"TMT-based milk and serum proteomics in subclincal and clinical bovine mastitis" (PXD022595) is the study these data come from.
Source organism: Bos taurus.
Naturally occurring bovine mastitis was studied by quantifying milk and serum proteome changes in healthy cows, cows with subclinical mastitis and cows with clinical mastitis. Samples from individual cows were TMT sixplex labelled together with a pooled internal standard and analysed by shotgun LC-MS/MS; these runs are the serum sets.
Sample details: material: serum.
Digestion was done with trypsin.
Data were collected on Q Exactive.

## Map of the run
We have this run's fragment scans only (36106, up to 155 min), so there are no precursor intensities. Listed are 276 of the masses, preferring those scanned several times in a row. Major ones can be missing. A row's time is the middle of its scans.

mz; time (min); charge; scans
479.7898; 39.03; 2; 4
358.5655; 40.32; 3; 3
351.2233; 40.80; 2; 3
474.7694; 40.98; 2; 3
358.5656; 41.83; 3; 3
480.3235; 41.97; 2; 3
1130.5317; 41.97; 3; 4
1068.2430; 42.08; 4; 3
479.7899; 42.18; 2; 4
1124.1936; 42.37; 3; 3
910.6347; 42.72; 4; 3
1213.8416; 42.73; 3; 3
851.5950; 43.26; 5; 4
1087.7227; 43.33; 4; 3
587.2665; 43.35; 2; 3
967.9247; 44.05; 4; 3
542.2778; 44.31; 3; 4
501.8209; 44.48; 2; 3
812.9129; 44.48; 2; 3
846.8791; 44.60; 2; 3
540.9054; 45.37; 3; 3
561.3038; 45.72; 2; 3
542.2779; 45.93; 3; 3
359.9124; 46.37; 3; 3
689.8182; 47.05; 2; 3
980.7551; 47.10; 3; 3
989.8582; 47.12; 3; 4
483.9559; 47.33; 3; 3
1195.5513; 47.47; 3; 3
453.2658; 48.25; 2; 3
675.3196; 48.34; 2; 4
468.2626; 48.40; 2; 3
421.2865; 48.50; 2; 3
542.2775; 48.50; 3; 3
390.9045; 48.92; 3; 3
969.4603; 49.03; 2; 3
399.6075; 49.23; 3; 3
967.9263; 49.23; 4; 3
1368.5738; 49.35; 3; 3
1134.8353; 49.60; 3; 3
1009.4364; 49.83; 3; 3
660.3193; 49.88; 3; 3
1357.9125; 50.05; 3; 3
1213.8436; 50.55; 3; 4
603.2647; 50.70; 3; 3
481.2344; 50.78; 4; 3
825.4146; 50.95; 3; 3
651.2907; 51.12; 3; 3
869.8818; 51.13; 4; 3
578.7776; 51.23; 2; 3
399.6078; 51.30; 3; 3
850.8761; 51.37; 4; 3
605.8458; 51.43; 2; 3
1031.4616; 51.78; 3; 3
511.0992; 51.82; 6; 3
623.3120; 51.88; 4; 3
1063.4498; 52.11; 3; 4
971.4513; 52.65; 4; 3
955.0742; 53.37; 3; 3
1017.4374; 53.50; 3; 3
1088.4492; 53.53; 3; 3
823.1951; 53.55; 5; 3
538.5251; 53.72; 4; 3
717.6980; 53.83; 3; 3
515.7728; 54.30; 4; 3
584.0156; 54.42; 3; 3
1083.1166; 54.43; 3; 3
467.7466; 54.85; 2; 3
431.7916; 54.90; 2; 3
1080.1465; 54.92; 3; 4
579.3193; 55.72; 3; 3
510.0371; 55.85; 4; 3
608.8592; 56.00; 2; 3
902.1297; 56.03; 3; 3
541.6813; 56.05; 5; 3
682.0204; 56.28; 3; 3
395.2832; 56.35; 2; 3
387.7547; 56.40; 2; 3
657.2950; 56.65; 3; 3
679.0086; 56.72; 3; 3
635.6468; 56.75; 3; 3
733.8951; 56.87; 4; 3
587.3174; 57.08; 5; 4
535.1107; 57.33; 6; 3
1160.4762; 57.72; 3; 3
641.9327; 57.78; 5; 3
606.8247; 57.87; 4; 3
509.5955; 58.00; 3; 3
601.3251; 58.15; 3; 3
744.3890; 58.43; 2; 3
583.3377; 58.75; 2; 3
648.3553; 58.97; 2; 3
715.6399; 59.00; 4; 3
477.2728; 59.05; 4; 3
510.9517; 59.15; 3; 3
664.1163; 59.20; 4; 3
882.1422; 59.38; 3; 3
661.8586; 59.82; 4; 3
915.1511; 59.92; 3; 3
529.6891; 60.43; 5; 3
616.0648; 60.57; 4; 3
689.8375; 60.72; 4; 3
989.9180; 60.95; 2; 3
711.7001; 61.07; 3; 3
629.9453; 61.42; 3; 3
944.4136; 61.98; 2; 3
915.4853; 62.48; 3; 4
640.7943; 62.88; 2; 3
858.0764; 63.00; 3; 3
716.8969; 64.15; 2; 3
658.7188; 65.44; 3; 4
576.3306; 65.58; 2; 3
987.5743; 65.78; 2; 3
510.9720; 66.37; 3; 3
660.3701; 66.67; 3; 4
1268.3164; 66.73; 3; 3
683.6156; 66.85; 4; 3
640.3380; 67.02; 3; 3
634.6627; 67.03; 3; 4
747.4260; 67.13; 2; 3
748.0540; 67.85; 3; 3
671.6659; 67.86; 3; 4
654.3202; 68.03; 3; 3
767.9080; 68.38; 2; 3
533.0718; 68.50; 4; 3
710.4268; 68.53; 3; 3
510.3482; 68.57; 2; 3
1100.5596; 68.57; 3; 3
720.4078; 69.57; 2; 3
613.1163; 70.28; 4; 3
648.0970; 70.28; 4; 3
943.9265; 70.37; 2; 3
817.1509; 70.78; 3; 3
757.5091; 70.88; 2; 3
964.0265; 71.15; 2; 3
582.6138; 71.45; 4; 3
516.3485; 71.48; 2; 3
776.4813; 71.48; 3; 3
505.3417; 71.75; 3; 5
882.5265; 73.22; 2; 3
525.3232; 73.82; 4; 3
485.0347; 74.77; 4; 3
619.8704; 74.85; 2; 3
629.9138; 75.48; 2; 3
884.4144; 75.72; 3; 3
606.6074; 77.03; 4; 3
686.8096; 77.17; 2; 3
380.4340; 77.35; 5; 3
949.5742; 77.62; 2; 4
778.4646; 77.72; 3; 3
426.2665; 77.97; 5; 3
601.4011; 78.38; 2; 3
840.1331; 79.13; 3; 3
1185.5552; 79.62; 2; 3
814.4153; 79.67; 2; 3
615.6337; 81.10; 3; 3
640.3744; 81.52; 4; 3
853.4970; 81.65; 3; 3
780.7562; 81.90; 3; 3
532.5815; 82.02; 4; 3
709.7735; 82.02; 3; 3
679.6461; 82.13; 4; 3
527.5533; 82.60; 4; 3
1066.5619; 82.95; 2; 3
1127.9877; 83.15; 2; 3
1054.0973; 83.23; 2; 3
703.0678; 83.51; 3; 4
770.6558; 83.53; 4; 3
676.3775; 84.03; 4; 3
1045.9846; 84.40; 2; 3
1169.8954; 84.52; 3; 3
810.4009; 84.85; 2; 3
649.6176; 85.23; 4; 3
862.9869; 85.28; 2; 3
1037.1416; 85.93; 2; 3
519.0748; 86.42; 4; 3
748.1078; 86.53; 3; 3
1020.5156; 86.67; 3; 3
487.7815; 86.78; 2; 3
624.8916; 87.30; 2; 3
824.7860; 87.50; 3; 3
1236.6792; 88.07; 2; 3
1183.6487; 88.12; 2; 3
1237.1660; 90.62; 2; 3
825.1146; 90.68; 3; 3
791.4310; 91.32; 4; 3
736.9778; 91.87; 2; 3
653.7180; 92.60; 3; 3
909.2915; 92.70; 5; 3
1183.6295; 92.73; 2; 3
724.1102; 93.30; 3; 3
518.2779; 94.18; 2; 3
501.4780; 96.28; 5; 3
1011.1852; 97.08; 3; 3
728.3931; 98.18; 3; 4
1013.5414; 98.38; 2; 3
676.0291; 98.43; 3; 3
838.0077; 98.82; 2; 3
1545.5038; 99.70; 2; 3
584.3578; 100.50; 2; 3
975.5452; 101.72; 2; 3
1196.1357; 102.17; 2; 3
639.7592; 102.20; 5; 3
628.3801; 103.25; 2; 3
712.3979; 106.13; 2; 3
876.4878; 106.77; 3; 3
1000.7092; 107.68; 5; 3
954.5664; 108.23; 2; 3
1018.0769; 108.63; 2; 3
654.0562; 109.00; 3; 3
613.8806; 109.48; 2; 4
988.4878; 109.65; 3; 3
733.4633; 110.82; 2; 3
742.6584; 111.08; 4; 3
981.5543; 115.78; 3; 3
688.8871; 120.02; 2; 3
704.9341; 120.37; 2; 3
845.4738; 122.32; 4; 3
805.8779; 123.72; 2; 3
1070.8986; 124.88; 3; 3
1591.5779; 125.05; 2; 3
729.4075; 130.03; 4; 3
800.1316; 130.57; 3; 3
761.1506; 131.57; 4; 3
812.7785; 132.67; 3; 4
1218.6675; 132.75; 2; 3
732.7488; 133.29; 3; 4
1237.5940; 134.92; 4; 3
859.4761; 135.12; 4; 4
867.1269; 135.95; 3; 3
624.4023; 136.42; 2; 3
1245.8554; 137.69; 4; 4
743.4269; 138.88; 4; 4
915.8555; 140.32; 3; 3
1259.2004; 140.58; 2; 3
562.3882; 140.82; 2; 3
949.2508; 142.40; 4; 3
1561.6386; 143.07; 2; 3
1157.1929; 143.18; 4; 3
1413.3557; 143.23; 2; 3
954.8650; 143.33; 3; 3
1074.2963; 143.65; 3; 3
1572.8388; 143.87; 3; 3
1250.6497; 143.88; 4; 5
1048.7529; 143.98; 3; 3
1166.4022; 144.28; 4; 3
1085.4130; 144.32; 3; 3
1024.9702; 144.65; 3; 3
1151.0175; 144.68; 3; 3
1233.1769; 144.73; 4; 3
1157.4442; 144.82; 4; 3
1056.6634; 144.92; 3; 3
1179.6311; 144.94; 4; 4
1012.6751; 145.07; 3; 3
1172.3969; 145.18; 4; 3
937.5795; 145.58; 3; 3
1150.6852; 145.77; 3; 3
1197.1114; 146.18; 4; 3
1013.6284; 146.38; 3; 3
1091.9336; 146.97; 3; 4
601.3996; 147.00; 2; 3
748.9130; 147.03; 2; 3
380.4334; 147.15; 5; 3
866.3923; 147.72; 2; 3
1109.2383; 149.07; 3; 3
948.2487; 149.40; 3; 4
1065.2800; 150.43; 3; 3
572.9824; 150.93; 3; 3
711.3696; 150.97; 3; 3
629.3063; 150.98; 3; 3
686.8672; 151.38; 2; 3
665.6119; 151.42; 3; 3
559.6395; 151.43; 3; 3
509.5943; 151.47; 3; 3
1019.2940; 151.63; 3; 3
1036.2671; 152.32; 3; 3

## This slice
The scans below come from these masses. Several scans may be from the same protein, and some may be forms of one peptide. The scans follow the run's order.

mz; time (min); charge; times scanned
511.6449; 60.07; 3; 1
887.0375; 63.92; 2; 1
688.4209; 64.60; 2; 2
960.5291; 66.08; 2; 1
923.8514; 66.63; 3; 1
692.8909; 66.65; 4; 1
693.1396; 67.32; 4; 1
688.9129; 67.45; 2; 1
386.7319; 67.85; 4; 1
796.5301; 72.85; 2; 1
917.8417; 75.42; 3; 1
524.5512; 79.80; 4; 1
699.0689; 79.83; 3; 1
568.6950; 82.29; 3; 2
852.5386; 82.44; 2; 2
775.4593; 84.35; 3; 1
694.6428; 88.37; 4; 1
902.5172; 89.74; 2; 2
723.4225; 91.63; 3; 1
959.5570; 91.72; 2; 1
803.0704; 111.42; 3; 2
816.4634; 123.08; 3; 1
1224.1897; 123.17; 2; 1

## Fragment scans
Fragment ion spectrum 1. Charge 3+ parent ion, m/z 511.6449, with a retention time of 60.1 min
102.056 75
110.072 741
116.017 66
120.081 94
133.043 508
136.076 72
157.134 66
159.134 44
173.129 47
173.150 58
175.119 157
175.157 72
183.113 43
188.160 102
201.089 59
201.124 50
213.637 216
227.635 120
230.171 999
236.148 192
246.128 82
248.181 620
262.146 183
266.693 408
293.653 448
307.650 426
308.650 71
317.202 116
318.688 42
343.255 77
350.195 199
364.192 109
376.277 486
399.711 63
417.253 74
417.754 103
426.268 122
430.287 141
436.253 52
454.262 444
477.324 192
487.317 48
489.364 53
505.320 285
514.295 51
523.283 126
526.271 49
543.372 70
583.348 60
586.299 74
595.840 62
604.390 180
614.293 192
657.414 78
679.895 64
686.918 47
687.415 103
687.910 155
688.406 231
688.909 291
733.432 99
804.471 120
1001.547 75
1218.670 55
Marked peaks: 175.12 y1 | 230.17 whole tag | 266.69 y2^2 | 343.26 b1 | 430.29 b2 | 543.37 b3 | 595.84 y8^2 | 657.41 b4 | 1001.55 b7
Matches: {"[TMT6plex]-LSINTQN[Deamidated]K[TMT6plex]R": "tentative"}
Protein: Complement C3 (C3, Q2UVX4), if the peptide is right

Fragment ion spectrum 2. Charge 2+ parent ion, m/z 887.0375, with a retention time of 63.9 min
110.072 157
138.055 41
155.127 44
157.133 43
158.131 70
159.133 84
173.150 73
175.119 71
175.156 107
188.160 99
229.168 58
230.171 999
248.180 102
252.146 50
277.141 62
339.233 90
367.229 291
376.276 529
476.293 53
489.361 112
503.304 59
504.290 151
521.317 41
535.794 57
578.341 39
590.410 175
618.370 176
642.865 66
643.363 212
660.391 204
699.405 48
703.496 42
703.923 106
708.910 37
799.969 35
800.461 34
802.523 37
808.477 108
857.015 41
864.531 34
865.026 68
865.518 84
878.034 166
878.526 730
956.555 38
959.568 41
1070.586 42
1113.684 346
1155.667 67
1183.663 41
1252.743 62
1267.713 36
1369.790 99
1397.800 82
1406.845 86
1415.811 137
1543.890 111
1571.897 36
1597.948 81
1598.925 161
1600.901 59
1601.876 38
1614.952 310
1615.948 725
Marked peaks: 110.07 H immonium | 230.17 whole tag | 339.23 a1 | 367.23 b1 | 376.28 y1 | 476.29 a2 | 489.36 y2 | 504.29 b2 | 535.79 b7^2 | 590.41 y3 | 642.87 b9^2 | 643.36 b3-NH3 | 660.39 b3 | 699.41 b10^2 | 703.50 y4 | 703.92 y10^2 | 878.03 precursor-H2O^2 | 878.53 precursor-NH3^2 | 1070.59 b7 | 1113.68 y8 | 1155.67 a8 | 1183.66 b8 | 1397.80 b10 | 1406.85 y10
Matches: {"[TMT6plex]-HHRPGQQITLK[TMT6plex]": "firm"}
Protein: Complement C3 (C3, Q2UVX4)

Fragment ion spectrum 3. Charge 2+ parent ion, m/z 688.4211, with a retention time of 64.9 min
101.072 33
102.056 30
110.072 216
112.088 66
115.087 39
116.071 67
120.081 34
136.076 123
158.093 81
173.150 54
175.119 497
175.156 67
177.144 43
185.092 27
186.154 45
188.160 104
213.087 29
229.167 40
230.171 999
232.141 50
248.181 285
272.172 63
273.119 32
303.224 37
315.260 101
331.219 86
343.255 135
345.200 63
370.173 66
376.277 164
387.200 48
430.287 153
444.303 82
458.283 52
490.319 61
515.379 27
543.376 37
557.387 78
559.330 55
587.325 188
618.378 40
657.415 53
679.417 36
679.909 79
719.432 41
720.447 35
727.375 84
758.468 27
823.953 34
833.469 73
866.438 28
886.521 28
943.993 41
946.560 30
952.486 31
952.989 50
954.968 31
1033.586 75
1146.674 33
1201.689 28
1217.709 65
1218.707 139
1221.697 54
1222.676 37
Marked peaks: 101.07 Q immonium | 230.17 whole tag | 315.26 a1 | 343.26 b1 | 376.28 y1 | 430.29 b2 | 490.32 y2 | 515.38 a3 | 543.38 b3 | 618.38 y3 | 657.42 b4 | 679.42 precursor-H2O^2 | 679.91 precursor-NH3^2 | 719.43 y4 | 758.47 b5 | 833.47 y5 | 886.52 b6 | 946.56 y6 | 1033.59 y7
Matches: {"[TMT6plex]-LSINTQNK[TMT6plex]": "firm"}
Protein: Complement C3 (C3, Q2UVX4)

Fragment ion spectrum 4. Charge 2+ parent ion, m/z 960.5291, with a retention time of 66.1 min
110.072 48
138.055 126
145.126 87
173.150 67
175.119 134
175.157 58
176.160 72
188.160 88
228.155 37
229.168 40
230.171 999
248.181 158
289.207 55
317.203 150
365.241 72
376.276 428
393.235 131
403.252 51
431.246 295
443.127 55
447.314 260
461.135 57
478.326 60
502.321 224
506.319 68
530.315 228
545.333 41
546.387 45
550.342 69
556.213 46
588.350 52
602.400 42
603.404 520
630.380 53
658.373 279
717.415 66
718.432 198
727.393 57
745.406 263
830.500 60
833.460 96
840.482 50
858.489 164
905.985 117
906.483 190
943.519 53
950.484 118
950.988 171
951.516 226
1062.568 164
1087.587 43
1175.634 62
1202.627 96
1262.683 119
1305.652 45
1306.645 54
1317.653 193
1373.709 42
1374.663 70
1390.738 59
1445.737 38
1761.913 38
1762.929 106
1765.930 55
Marked peaks: 230.17 whole tag | 289.21 a1 | 317.20 b1 | 376.28 y1 | 403.25 a2 | 431.25 b2 | 447.31 y2 | 502.32 a3 | 530.32 b3 | 546.39 y3 | 603.40 y4 | 630.38 a4 | 658.37 b4 | 717.42 a5 | 718.43 y5 | 727.39 b5-H2O | 745.41 b5 | 830.50 a6 | 833.46 y6 | 840.48 b6-H2O | 858.49 b6 | 951.52 precursor-H2O^2 | 1062.57 y8 | 1087.59 b8 | 1202.63 b9 | 1262.68 y10 | 1317.65 b10 | 1373.71 y11-NH3 | 1374.66 b11 | 1390.74 y11
Matches: {"[TMT6plex]-SNVQSLTQDDGVAK[TMT6plex]": "firm"}
Protein: Complement C3 (C3, Q2UVX4)

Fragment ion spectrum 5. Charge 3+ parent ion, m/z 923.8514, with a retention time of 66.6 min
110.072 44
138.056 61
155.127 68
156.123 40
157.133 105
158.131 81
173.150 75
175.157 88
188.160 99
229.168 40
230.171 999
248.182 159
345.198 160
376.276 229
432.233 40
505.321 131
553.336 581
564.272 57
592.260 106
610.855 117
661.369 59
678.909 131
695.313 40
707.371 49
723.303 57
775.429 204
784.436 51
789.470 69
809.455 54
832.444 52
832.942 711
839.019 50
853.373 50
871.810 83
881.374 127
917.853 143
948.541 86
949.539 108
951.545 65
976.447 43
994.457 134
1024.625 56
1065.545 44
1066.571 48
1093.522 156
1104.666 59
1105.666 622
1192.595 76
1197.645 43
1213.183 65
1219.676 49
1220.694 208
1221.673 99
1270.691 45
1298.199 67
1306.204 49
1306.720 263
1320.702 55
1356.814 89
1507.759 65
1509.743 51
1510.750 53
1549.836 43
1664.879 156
Marked peaks: 230.17 whole tag | 345.20 b1 | 376.28 y1 | 432.23 b2 | 505.32 y2 | 553.34 y6^2 | 564.27 a3 | 592.26 b3 | 610.86 y7^2 | 723.30 b4 | 775.43 b10^2 | 789.47 y8^2 | 832.94 b11^2 | 839.02 y9^2 | 853.37 a6 | 881.37 b6 | 917.85 precursor-H2O^3 | 976.45 b7-H2O | 994.46 b7 | 1093.52 b8 | 1105.67 y6 | 1192.60 b9 | 1197.65 b16^2 | 1213.18 y16^2 | 1220.69 y7 | 1549.84 b10 | 1664.88 b11
Matches: {"[TMT6plex]-DSC[Carbamidomethyl]MGTLVVK[TMT6plex]N[Deamidated]GGK[TMT6plex]EEK[TMT6plex]": "firm"}
Protein: Complement C3 (C3, Q2UVX4)

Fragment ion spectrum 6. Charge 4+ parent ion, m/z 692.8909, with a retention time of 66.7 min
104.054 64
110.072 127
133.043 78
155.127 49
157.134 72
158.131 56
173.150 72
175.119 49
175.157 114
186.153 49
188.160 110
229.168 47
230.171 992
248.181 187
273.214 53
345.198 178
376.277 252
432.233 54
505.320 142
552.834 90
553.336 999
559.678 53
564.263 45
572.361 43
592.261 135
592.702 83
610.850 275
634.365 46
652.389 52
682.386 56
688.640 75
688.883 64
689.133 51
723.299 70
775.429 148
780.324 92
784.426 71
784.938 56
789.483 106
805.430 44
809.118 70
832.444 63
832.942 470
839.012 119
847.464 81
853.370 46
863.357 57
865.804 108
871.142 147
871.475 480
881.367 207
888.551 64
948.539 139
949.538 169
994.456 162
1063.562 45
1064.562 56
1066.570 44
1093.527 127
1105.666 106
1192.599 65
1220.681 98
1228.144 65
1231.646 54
Relative to scan 5, this peptide measures about 1.00 Da lighter. Shared peaks include scan 5's b7, b8, b9, b10^2, y1, y2, y6 and y6^2. Shifted by that mass, divided by the ion's charge: that scan's b11^2 to 832.44.
Marked peaks: 104.05 M immonium | 133.04 C(cam) immonium | 230.17 whole tag | 345.20 b1 | 376.28 y1 | 432.23 b2 | 505.32 y2 | 553.34 y6^2 | 564.26 a3 | 592.26 b3 | 634.37 y3 | 688.64 precursor-NH3^4 | 723.30 b4 | 775.43 b10^2 | 780.32 b5 | 832.44 b11^2 | 863.36 b6-H2O | 881.37 b6 | 994.46 b7 | 1093.53 b8 | 1105.67 y6 | 1192.60 b9
Matches: {"[TMT6plex]-DSC[Carbamidomethyl]MGTLVVK[TMT6plex]NGGK[TMT6plex]EEK[TMT6plex]": "firm"}
Protein: Complement C3 (C3, Q2UVX4)

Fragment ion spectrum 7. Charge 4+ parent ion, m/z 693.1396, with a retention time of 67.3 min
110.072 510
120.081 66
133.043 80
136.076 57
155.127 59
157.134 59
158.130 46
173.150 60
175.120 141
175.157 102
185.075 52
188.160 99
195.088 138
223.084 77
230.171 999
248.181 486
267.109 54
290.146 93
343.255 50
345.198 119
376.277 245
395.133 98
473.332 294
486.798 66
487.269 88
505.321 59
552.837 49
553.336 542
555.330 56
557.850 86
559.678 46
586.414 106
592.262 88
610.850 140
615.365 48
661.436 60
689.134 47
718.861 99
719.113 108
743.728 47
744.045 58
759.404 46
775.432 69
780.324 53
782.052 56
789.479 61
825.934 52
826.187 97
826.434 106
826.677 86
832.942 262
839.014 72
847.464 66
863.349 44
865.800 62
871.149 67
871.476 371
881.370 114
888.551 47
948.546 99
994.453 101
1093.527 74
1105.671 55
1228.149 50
The same neutral mass as scan 5, at another charge. The peaks in common include scan 5's b11^2, y1, y2, y6, y6^2, y7^2, y8^2 and y9^2.
Marked peaks: 133.04 C(cam) immonium | 230.17 whole tag | 345.20 b1 | 376.28 y1 | 505.32 y2 | 553.34 y6^2 | 559.68 y9^3 | 592.26 b3 | 610.85 y7^2 | 775.43 b10^2 | 780.32 b5 | 789.48 y8^2 | 832.94 b11^2 | 839.01 y9^2 | 881.37 b6 | 888.55 y10^2 | 994.45 b7 | 1093.53 b8 | 1105.67 y6
Matches: {"[TMT6plex]-DSC[Carbamidomethyl]MGTLVVK[TMT6plex]N[Deamidated]GGK[TMT6plex]EEK[TMT6plex]": "firm"}
Protein: Complement C3 (C3, Q2UVX4)

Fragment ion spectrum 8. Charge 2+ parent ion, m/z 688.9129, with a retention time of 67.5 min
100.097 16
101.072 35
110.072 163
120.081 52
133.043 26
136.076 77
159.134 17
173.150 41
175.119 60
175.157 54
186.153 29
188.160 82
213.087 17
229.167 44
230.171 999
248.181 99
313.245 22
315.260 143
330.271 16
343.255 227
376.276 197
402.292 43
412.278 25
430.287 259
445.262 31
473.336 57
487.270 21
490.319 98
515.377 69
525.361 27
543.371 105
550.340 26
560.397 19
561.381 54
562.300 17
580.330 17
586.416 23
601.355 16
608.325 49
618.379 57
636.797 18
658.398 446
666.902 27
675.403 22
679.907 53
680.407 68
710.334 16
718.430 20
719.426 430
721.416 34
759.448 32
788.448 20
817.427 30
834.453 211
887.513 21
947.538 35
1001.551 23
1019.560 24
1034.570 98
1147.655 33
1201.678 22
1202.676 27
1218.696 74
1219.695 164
Relative to scan 3, the neutral mass is about 0.98 Da heavier. Recurring here: that scan's b1, b2, b3, y1, y2, y3 and y4. Moved by the same mass: scan 3's b4 to 658.40, b5 to 759.45, b6 to 887.51, y5 to 834.45, y6 to 947.54.
Marked peaks: 101.07 Q immonium | 230.17 whole tag | 315.26 a1 | 343.26 b1 | 376.28 y1 | 402.29 a2 | 412.28 b2-H2O | 430.29 b2 | 490.32 y2 | 515.38 a3 | 525.36 b3-H2O | 543.37 b3 | 601.36 y3-NH3 | 618.38 y3 | 658.40 b4 | 679.91 precursor-H2O^2 | 680.41 precursor-H2O^2 iso1 | 719.43 y4 | 759.45 b5 | 817.43 y5-NH3 | 834.45 y5 | 887.51 b6 | 947.54 y6 | 1001.55 b7 | 1034.57 y7
Matches: {"[TMT6plex]-LSIN[Deamidated]TQNK[TMT6plex]": "firm"}
Protein: Complement C3 (C3, Q2UVX4)

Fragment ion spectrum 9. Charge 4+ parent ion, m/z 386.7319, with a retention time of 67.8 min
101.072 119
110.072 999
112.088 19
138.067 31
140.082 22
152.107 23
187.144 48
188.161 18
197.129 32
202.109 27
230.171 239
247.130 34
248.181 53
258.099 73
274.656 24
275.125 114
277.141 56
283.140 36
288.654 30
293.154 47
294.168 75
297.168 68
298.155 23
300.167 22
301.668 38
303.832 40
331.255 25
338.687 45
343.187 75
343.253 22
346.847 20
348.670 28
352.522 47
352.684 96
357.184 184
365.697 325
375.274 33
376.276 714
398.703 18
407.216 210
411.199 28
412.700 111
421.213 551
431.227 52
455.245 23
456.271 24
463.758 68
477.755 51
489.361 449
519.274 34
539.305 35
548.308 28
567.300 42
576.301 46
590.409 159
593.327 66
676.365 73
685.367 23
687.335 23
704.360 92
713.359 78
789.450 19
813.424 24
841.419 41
Against scan 2, the neutral mass is about 229.16 Da lighter. The peaks in common include that scan's y1, y2 and y3. Shifted by that mass, divided by the ion's charge: that scan's b2 to 275.13, b3 to 431.23, b7 to 841.42, b7^2 to 421.21.
Marked peaks: 101.07 Q immonium | 110.07 H immonium | 112.09 R-NH3 immonium | 138.07 b2^2 | 230.17 whole tag | 247.13 a2 | 275.13 b2 | 283.14 internal PGQ | 293.15 b5^2 | 294.17 internal HR | 348.67 b6-NH3^2 | 352.52 b9^3 | 357.18 b6^2 | 376.28 y1 | 411.20 internal PGQQ | 412.70 b7-NH3^2 | 421.21 b7^2 | 431.23 b3 | 477.76 b8^2 | 489.36 y2 | 519.27 b9-H2O^2 | 590.41 y3 | 685.37 a6 | 713.36 b6 | 813.42 a7 | 841.42 b7
Matches: {"HHRPGQQITLK[TMT6plex]": "firm"}
Protein: Complement C3 (C3, Q2UVX4)

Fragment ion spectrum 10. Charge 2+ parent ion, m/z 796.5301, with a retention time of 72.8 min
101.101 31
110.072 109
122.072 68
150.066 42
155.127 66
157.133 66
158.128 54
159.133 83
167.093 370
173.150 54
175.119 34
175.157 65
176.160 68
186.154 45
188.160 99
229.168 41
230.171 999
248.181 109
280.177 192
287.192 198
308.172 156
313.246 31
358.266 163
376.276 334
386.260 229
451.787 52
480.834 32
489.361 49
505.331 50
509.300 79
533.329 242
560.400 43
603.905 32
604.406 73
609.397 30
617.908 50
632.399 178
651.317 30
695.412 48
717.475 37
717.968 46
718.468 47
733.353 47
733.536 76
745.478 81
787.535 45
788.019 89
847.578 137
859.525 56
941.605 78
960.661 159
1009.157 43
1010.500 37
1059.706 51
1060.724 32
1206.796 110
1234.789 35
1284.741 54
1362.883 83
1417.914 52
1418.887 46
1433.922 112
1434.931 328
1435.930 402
Marked peaks: 230.17 whole tag | 287.19 b1 | 358.27 a2 | 376.28 y1 | 386.26 b2 | 480.83 y4^2 | 505.33 a3 | 533.33 b3 | 603.91 y6^2 | 604.41 a4 | 632.40 b4 | 733.54 y2 | 745.48 b5 | 788.02 precursor-NH3^2 | 847.58 y3 | 859.53 b6 | 960.66 y4 | 1206.80 y6
Matches: {"[TMT6plex]-GVFVLNK[TMT6plex]K[TMT6plex]": "firm"}
Protein: Complement C3 (C3, Q2UVX4)

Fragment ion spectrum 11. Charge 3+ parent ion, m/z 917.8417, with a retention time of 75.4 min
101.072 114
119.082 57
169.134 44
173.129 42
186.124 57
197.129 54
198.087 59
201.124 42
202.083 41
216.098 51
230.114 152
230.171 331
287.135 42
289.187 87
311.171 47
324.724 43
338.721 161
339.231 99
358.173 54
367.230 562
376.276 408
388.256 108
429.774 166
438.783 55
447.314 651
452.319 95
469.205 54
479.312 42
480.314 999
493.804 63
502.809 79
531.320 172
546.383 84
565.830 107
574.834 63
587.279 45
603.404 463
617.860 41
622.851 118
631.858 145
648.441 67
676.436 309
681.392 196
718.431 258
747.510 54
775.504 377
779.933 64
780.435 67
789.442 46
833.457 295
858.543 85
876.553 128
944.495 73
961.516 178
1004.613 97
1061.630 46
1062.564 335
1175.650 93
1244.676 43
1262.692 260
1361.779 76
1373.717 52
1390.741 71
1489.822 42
Compared with scan 4, the neutral mass is about 831.46 Da heavier. The peaks in common include that scan's y1, y2, y3, y4, y5, y6, y8 and y11. Moved by the same mass: that scan's b3 to 1361.78 (b11 here).
Marked peaks: 101.07 Q immonium | 169.13 internal PV-CO | 173.13 internal VT-CO | 197.13 internal PV | 198.09 internal QS-H2O | 201.12 internal VT | 202.08 internal SN | 216.10 internal QS | 230.11 internal TQ | 230.17 whole tag | 287.14 internal TQG | 289.19 b3^2 | 338.72 b4^2 | 339.23 a1 | 358.17 internal GSNV | 367.23 b1 | 376.28 y1 | 388.26 b5^2 | 429.77 b6-H2O^2 | 438.78 b6^2 | 447.31 y2 | 452.32 a2 | 480.31 b2 | 493.80 b7-H2O^2 | 502.81 b7^2 | 531.32 b8^2 | 546.38 y3 | 565.83 b9-H2O^2 | 574.83 b9^2 | 603.40 y4 | 622.85 b10-H2O^2 | 631.86 b10^2 | 648.44 a4 | 676.44 b4 | 681.39 b11^2 | 718.43 y5 | 747.51 a5 | 775.50 b5 | 779.93 b13-H2O^2 | 780.44 b13-H2O^2 iso1 | 833.46 y6 | 858.54 b6-H2O | 876.55 b6 | 944.50 y7-NH3 | 961.52 y7 | 1004.61 b7 | 1061.63 b8 | 1062.56 y8 | 1175.65 y9 | 1361.78 b11 | 1373.72 y11-NH3 | 1390.74 y11
Matches: {"[TMT6plex]-HIPVVTQGSNVQSLTQDDGVAK[TMT6plex]": "firm"}
Protein: Complement C3 (C3, Q2UVX4)

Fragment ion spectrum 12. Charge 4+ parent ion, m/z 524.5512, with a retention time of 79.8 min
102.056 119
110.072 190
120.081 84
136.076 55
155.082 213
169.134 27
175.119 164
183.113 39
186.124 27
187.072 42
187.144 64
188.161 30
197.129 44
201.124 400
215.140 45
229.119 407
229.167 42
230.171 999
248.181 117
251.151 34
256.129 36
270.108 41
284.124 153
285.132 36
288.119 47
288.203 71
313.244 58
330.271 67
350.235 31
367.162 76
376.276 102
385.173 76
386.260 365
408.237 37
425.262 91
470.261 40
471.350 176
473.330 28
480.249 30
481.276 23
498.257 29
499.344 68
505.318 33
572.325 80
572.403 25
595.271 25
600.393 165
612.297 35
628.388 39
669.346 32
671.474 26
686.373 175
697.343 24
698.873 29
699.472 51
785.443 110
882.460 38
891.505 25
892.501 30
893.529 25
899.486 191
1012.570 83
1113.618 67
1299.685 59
Marked peaks: 102.06 E immonium | 110.07 H immonium | 120.08 F immonium | 175.12 y1 | 201.12 a2 | 229.12 b2 | 230.17 whole tag | 270.11 internal GET-H2O | 284.12 internal PGE | 288.12 internal GET | 288.20 y2 | 350.24 b4^2 | 385.17 internal PGET | 408.24 y3-NH3 | 425.26 y3 | 498.26 internal PGETL | 572.33 y4 | 600.39 internal ELK[TMT6plex] | 612.30 internal PGETLN | 669.35 y5-NH3 | 686.37 y5 | 698.87 y12^2 | 785.44 y6 | 882.46 y7-NH3 | 899.49 y7 | 1012.57 y8 | 1113.62 y9 | 1299.69 y11
Matches: {"VELK[TMT6plex]PGETLNVNFHLR": "firm"}
Protein: Complement C3 (C3, Q2UVX4)

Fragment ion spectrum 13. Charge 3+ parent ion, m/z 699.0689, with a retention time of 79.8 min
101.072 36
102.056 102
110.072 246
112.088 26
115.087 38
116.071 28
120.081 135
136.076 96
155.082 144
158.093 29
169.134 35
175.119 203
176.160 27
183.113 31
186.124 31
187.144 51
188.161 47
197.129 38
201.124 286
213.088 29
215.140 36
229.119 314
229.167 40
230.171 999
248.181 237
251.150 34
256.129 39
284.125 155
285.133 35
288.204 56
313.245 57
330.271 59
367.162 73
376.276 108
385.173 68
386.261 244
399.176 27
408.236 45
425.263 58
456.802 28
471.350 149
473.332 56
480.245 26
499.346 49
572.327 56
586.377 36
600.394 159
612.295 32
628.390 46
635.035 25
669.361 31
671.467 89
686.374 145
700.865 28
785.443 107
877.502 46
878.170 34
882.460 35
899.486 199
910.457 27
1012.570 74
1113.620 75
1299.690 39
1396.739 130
Same neutral mass as scan 12, in a different charge state and at about the same time. Recurring here: that scan's y3, y4, y5, y6, y7, y8, y9 and y11.
Marked peaks: 102.06 E immonium | 110.07 H immonium | 112.09 R-NH3 immonium | 120.08 F immonium | 158.09 y1-NH3 | 175.12 y1 | 201.12 a2 | 229.12 b2 | 230.17 whole tag | 284.13 internal PGE | 288.20 y2 | 385.17 internal PGET | 399.18 internal NFH | 408.24 y3-NH3 | 425.26 y3 | 572.33 y4 | 600.39 internal ELK[TMT6plex] | 686.37 y5 | 785.44 y6 | 877.50 y13^2 | 882.46 y7-NH3 | 899.49 y7 | 1012.57 y8 | 1113.62 y9 | 1299.69 y11 | 1396.74 y12
Matches: {"VELK[TMT6plex]PGETLNVNFHLR": "firm"}
Protein: Complement C3 (C3, Q2UVX4)

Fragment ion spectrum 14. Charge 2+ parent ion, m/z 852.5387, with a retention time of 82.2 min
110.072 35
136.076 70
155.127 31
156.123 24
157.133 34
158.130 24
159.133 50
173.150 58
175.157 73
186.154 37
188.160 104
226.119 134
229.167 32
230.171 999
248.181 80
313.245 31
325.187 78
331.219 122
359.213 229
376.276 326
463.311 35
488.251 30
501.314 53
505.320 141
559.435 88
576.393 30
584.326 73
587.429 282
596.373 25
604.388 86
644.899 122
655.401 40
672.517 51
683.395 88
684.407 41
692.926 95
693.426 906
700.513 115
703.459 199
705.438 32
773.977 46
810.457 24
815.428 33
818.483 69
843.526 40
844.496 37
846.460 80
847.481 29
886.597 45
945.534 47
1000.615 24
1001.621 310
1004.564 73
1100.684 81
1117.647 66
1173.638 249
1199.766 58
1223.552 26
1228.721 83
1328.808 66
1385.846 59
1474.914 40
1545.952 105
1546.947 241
Marked peaks: 230.17 whole tag | 376.28 y1 | 501.31 b4^2 | 505.32 y2 | 559.44 a1 | 587.43 b1 | 604.39 y3 | 672.52 a2 | 700.51 b2 | 703.46 y4 | 818.48 y5 | 843.53 precursor-H2O^2 | 886.60 b3 | 1001.62 b4 | 1004.56 y6 | 1100.68 b5 | 1117.65 y7 | 1199.77 b6 | 1328.81 b7
Matches: {"[TMT6plex]-K[TMT6plex]IWDVVEK[TMT6plex]": "firm"}
Protein: Complement C3 (C3, Q2UVX4)
Probable second peptide in the scan: [TMT6plex]-EPQVYVLDPPK[TMT6plex]EELSK[TMT6plex] [z=3] - 463.31 y2 | 576.39 y3 | 584.33 b3 | 683.40 b4 | 705.44 y4 | 846.46 b5 | 1173.64 b8 | 1385.85 y8

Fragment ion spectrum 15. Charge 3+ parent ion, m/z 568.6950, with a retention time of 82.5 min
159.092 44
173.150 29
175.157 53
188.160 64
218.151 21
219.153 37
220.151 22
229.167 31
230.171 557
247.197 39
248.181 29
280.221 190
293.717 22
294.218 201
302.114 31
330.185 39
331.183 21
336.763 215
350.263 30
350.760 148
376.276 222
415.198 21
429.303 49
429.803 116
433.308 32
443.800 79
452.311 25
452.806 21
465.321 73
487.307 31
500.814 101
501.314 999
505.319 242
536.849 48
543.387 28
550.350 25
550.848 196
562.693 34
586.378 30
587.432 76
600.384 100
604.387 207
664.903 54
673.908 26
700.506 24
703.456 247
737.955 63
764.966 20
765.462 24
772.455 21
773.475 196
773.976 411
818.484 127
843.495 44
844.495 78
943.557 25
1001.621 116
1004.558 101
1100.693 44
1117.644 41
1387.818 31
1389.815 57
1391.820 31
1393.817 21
Same neutral mass as scan 14, at another charge and at about the same time. Recurring here: scan 14's b5, y1, y2, y3, y4, y5, y6 and y7.
Marked peaks: 159.09 W immonium | 230.17 whole tag | 294.22 b1^2 | 302.11 internal WD | 350.76 b2^2 | 376.28 y1 | 415.20 internal IWD | 443.80 b3^2 | 487.31 y2-H2O | 501.31 b4^2 | 505.32 y2 | 550.85 b5^2 | 562.69 precursor-H2O^3 | 586.38 y3-H2O | 587.43 b1 | 600.38 b6^2 | 604.39 y3 | 664.90 b7^2 | 703.46 y4 | 818.48 y5 | 1001.62 b4 | 1004.56 y6 | 1100.69 b5 | 1117.64 y7
Matches: {"[TMT6plex]-K[TMT6plex]IWDVVEK[TMT6plex]": "firm"}
Protein: Complement C3 (C3, Q2UVX4)

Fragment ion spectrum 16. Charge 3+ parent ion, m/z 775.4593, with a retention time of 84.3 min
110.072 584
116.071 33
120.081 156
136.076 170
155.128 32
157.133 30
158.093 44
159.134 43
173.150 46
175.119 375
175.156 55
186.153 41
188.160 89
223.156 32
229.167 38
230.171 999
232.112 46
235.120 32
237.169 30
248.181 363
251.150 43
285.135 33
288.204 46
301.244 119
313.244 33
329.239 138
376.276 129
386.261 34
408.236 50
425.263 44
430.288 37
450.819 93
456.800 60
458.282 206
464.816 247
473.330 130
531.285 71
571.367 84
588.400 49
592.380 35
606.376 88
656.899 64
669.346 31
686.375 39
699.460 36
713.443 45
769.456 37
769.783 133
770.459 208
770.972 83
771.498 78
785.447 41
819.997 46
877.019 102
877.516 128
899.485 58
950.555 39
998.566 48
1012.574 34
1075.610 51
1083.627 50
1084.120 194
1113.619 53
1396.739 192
Compared with scan 13, this peptide measures about 229.17 Da heavier. The peaks in common include that scan's y2, y3, y5, y6, y7, y8, y9 and y12. Shifted by that mass: scan 13's b2 to 458.28.
Marked peaks: 110.07 H immonium | 120.08 F immonium | 158.09 y1-NH3 | 175.12 y1 | 223.16 internal HL-CO | 230.17 whole tag | 251.15 internal HL | 285.14 internal FH | 288.20 y2 | 301.24 a1 | 329.24 b1 | 408.24 y3-NH3 | 425.26 y3 | 430.29 a2 | 458.28 b2 | 464.82 b4^2 | 571.37 b3 | 606.38 b7^2 | 656.90 b8^2 | 669.35 y5-NH3 | 686.38 y5 | 713.44 b9^2 | 769.46 precursor-H2O^3 | 769.78 precursor-NH3^3 | 770.46 b10^2 | 785.45 y6 | 820.00 b11^2 | 877.02 b12^2 | 877.52 b12^2 iso1 | 899.49 y7 | 950.56 b13^2 | 998.57 y15^2 | 1012.57 y8 | 1113.62 y9 | 1396.74 y12
Matches: {"[TMT6plex]-VELK[TMT6plex]PGETLNVNFHLR": "firm"}
Protein: Complement C3 (C3, Q2UVX4)

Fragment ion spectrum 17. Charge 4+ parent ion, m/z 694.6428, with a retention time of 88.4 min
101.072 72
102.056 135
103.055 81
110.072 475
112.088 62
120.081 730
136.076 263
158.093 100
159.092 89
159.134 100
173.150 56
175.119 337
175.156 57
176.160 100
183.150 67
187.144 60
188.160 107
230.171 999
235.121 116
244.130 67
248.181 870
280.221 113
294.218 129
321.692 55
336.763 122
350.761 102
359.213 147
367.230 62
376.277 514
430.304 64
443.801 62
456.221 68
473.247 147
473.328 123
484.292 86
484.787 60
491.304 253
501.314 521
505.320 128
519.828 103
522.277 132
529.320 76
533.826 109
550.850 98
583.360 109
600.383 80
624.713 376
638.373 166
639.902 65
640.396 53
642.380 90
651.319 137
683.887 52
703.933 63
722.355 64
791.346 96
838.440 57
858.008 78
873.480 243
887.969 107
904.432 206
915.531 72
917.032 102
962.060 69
Compared with scan 15, this peptide measures about 1071.48 Da heavier. Recurring here: that scan's b1^2, b2^2, b3^2, b4^2, b5^2 and b6^2.
Marked peaks: 102.06 E immonium | 112.09 R-NH3 immonium | 158.09 y1-NH3 | 159.09 W immonium | 175.12 y1 | 230.17 whole tag | 294.22 b1^2 | 350.76 b2^2 | 443.80 b3^2 | 456.22 y5-NH3 | 473.25 y5 | 501.31 b4^2 | 550.85 b5^2 | 600.38 b6^2 | 624.71 b10^3 | 791.35 y8 | 838.44 y14^2 | 887.97 y15^2 | 904.43 y9
Matches: {"[TMT6plex]-K[TMT6plex]IWDVVEK[TMT6plex]ADIGC[Carbamidomethyl]TPGSGR": "firm"}
Protein: Complement C3 (C3, Q2UVX4)

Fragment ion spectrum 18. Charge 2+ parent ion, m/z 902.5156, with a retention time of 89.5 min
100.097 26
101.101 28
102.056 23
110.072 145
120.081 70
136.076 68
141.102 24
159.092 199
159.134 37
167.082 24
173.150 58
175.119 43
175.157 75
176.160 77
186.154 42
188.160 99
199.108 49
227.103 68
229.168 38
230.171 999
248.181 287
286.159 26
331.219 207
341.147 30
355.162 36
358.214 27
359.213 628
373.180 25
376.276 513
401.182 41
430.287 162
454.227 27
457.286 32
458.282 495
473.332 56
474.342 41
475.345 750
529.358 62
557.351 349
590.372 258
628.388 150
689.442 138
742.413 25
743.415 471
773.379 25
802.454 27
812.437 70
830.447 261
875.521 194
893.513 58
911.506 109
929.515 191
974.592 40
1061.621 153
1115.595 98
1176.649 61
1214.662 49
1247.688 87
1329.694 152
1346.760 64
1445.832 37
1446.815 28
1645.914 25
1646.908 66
Marked peaks: 102.06 E immonium | 159.09 W immonium | 230.17 whole tag | 331.22 a1 | 359.21 b1 | 376.28 y1 | 401.18 internal WVD | 430.29 a2 | 458.28 b2 | 475.35 y2 | 529.36 a3 | 557.35 b3 | 590.37 y3 | 628.39 b4 | 689.44 y4 | 743.42 b5 | 802.45 a6 | 812.44 b6-H2O | 830.45 b6 | 875.52 y5 | 893.51 precursor-H2O^2 | 911.51 b7-H2O | 929.52 b7 | 974.59 y6 | 1061.62 y7 | 1115.60 b8 | 1176.65 y8 | 1214.66 b9 | 1247.69 y9 | 1329.69 b10 | 1346.76 y10 | 1445.83 y11
Matches: {"[TMT6plex]-EVVADSVWVDVK[TMT6plex]": "firm"}
Protein: Complement C3 (C3, Q2UVX4)

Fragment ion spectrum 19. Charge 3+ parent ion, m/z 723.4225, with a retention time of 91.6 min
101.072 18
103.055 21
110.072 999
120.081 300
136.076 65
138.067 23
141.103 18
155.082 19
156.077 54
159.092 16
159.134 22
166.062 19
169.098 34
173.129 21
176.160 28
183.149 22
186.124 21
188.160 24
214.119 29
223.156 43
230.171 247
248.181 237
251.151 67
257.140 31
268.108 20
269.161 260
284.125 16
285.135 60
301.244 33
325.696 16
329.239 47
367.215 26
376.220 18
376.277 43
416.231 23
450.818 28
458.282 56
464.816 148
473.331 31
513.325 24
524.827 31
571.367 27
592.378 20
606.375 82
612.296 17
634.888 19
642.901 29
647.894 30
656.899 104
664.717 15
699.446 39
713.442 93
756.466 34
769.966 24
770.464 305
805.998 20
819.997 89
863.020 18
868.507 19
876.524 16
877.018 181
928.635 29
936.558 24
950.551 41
Compared with scan 16, the neutral mass is about 156.11 Da lighter. Recurring here: that scan's b4^2, b7^2, b8^2, b9^2, b10^2, b11^2, b12^2 and b13^2.
Marked peaks: 110.07 H immonium | 120.08 F immonium | 155.08 internal PG | 186.12 internal NV-CO | 214.12 internal NV | 230.17 whole tag | 251.15 y2-H2O | 257.14 internal FH-CO | 269.16 y2 | 284.13 internal PGE | 285.14 internal FH | 301.24 a1 | 329.24 b1 | 416.23 y3 | 458.28 b2 | 464.82 b4^2 | 571.37 b3 | 606.38 b7^2 | 612.30 internal PGETLN | 647.89 b8-H2O^2 | 656.90 b8^2 | 713.44 b9^2 | 770.46 b10^2 | 820.00 b11^2 | 868.51 b12-NH3^2 | 877.02 b12^2 | 950.55 b13^2
Matches: {"[TMT6plex]-VELK[TMT6plex]PGETLNVNFHL": "firm"}
Protein: Complement C3 (C3, Q2UVX4)

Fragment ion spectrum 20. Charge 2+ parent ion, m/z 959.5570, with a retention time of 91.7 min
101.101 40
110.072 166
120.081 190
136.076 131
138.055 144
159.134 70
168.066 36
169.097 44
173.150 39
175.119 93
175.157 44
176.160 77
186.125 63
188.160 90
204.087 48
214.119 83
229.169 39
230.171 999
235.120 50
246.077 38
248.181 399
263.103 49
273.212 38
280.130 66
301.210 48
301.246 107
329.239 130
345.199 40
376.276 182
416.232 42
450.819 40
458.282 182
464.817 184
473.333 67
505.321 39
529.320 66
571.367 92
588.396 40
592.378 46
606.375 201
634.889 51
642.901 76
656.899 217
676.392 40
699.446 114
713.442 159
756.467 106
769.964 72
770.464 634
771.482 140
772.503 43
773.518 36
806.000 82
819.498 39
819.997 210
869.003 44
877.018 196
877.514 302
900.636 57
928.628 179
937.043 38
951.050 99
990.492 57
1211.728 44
Compared with scan 19, the neutral mass is about 250.15 Da lighter. The peaks in common include that scan's b2, b3, b7^2, b8^2, b9^2, b10^2, b11^2 and b12^2.
Marked peaks: 120.08 F immonium | 230.17 whole tag | 263.10 y2-NH3 | 280.13 y2 | 301.25 a1 | 329.24 b1 | 458.28 b2 | 571.37 b3 | 606.38 b7^2 | 656.90 b8^2 | 713.44 b9^2 | 770.46 b10^2 | 820.00 b11^2 | 877.02 b12^2 | 877.51 b12^2 iso1 | 900.64 a4 | 928.63 b4 | 951.05 precursor-NH3^2 | 990.49 y9
Matches: {"[TMT6plex]-VELK[TMT6plex]PGETLNVNF": "firm"}
Protein: Complement C3 (C3, Q2UVX4)

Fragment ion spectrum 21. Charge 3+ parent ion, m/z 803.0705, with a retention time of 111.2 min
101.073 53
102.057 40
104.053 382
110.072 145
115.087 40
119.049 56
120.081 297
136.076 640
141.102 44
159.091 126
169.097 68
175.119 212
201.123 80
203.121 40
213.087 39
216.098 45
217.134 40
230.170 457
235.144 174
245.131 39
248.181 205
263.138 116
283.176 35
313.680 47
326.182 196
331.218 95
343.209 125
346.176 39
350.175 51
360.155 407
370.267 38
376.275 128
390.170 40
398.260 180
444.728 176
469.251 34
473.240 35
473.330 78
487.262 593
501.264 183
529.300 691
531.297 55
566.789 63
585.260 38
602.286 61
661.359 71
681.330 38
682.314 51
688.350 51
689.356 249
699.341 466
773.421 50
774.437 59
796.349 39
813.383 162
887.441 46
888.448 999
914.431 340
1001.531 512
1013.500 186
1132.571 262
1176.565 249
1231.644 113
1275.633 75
Marked peaks: 104.05 M immonium | 120.08 F immonium | 136.08 Y immonium | 141.10 internal PA-CO | 169.10 internal PA | 175.12 y1 | 201.12 internal VT | 213.09 internal PD | 216.10 internal TN | 217.13 internal PF-CO | 230.17 whole tag | 235.14 internal VY-CO | 245.13 internal PF | 263.14 internal VY | 326.18 y3-NH3 | 343.21 y3 | 350.18 y7^2 | 360.16 internal PFD | 370.27 a2 | 398.26 b2 | 469.25 y5-H2O | 473.24 internal PFDL | 487.26 y5 | 529.30 b3 | 585.26 y6-NH3 | 602.29 y6 | 681.33 y7-H2O | 682.31 y7-NH3 | 699.34 y7 | 773.42 b5 | 813.38 y8 | 888.45 b6 | 914.43 y9 | 1001.53 b7 | 1013.50 y10 | 1132.57 b8 | 1176.57 y11 | 1231.64 b9 | 1275.63 y12
Matches: {"[TMT6plex]-PAMPFDLMVYVTNPDGSPAR": "firm"}
Protein: Complement C3 (C3, Q2UVX4)

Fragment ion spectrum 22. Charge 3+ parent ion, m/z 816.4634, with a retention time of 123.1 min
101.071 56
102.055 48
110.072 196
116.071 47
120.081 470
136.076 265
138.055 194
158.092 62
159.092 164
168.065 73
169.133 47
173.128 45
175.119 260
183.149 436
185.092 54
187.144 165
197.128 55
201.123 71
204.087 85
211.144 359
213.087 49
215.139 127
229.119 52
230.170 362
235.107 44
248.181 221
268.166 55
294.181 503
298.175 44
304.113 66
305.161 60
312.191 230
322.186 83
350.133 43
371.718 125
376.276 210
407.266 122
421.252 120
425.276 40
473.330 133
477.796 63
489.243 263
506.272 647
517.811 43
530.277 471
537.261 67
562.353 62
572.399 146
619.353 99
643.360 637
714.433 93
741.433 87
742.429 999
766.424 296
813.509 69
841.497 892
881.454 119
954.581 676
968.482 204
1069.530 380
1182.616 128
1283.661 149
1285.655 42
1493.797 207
Marked peaks: 101.07 Q immonium | 120.08 F immonium | 158.09 y1-NH3 | 175.12 y1 | 183.15 internal LP-CO | 185.09 internal PS | 187.14 internal LT-CO | 197.13 internal LT-H2O | 201.12 internal DL-CO | 211.14 internal LP | 215.14 internal LT | 229.12 internal DL | 230.17 whole tag | 235.11 internal SF | 294.18 internal PLT-H2O | 298.18 internal IPS | 304.11 internal TSD | 305.16 y2-NH3 | 312.19 internal PLT | 322.19 y2 | 350.13 internal SDF | 425.28 internal LPLT | 489.24 y4-NH3 | 506.27 y4 | 530.28 b3 | 619.35 y5 | 643.36 b4 | 714.43 a5 | 742.43 b5 | 766.42 y6 | 841.50 b6 | 881.45 y7 | 954.58 b7 | 968.48 y8 | 1069.53 y9 | 1182.62 y10 | 1283.66 y11 | 1493.80 y13
Matches: {"[TMT6plex]-GQDLVVLPLTITSDFIPSFR": "firm"}
Protein: Complement C3 (C3, Q2UVX4)

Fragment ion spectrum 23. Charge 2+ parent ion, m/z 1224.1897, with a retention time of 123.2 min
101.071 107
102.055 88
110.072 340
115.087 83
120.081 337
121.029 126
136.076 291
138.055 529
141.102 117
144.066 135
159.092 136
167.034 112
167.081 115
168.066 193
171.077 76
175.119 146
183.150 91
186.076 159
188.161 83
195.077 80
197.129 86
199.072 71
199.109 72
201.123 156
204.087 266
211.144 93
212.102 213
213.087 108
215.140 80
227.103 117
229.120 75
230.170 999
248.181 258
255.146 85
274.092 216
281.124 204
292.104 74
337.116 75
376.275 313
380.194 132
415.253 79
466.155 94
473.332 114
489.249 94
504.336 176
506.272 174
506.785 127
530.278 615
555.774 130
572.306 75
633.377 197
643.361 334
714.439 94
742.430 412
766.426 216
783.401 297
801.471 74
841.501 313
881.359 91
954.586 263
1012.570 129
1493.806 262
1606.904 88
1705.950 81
The same neutral mass as scan 22, at another charge and at about the same time. The peaks in common include scan 22's b4, b5, b6, b7, y1, y4, y6 and y13.
Marked peaks: 101.07 Q immonium | 120.08 F immonium | 175.12 y1 | 230.17 whole tag | 415.25 b2 | 489.25 y4-NH3 | 506.27 y4 | 530.28 b3 | 643.36 b4 | 714.44 a5 | 742.43 b5 | 766.43 y6 | 841.50 b6 | 954.59 b7 | 1493.81 y13 | 1606.90 y14 | 1705.95 y15
Matches: {"[TMT6plex]-GQDLVVLPLTITSDFIPSFR": "good"}
Protein: Complement C3 (C3, Q2UVX4)

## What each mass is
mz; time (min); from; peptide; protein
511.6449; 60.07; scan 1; [TMT6plex]-LSINTQN[Deamidated]K[TMT6plex]R (uncertain); C3, if the peptide is right
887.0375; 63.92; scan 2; [TMT6plex]-HHRPGQQITLK[TMT6plex]; C3
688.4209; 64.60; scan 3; [TMT6plex]-LSINTQNK[TMT6plex]; C3
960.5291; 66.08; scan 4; [TMT6plex]-SNVQSLTQDDGVAK[TMT6plex]; C3
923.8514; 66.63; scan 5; [TMT6plex]-DSC[Carbamidomethyl]MGTLVVK[TMT6plex]N[Deamidated]GGK[TMT6plex]EEK[TMT6plex]; C3
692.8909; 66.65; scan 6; [TMT6plex]-DSC[Carbamidomethyl]MGTLVVK[TMT6plex]NGGK[TMT6plex]EEK[TMT6plex]; C3
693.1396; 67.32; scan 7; [TMT6plex]-DSC[Carbamidomethyl]MGTLVVK[TMT6plex]N[Deamidated]GGK[TMT6plex]EEK[TMT6plex]; C3
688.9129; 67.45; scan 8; [TMT6plex]-LSIN[Deamidated]TQNK[TMT6plex]; C3
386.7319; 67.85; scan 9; HHRPGQQITLK[TMT6plex]; C3
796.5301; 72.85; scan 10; [TMT6plex]-GVFVLNK[TMT6plex]K[TMT6plex]; C3
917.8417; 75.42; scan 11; [TMT6plex]-HIPVVTQGSNVQSLTQDDGVAK[TMT6plex]; C3
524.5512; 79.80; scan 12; VELK[TMT6plex]PGETLNVNFHLR; C3
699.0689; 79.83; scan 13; VELK[TMT6plex]PGETLNVNFHLR; C3
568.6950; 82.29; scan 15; [TMT6plex]-K[TMT6plex]IWDVVEK[TMT6plex]; C3
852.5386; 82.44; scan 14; [TMT6plex]-K[TMT6plex]IWDVVEK[TMT6plex]; C3
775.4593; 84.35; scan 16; [TMT6plex]-VELK[TMT6plex]PGETLNVNFHLR; C3
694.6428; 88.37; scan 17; [TMT6plex]-K[TMT6plex]IWDVVEK[TMT6plex]ADIGC[Carbamidomethyl]TPGSGR; C3
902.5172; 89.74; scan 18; [TMT6plex]-EVVADSVWVDVK[TMT6plex]; C3
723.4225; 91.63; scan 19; [TMT6plex]-VELK[TMT6plex]PGETLNVNFHL; C3
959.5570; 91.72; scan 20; [TMT6plex]-VELK[TMT6plex]PGETLNVNF; C3
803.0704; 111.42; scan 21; [TMT6plex]-PAMPFDLMVYVTNPDGSPAR; C3
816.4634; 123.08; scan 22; [TMT6plex]-GQDLVVLPLTITSDFIPSFR; C3
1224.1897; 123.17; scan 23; [TMT6plex]-GQDLVVLPLTITSDFIPSFR; C3

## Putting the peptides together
- Scans 2, 3, 4, 5, 6, 7, 8, 9, 10, 11, 12, 13, 14, 15, 16, 17, 18, 19, 20, 21, 22 and 23: 14 peptides of Complement C3 (C3, Q2UVX4). These scans cover residues 365-414, 461-476, 509-528, 543-582, 599-606 and 613-631 of its 1661 residues. Scan 1 may belong here too.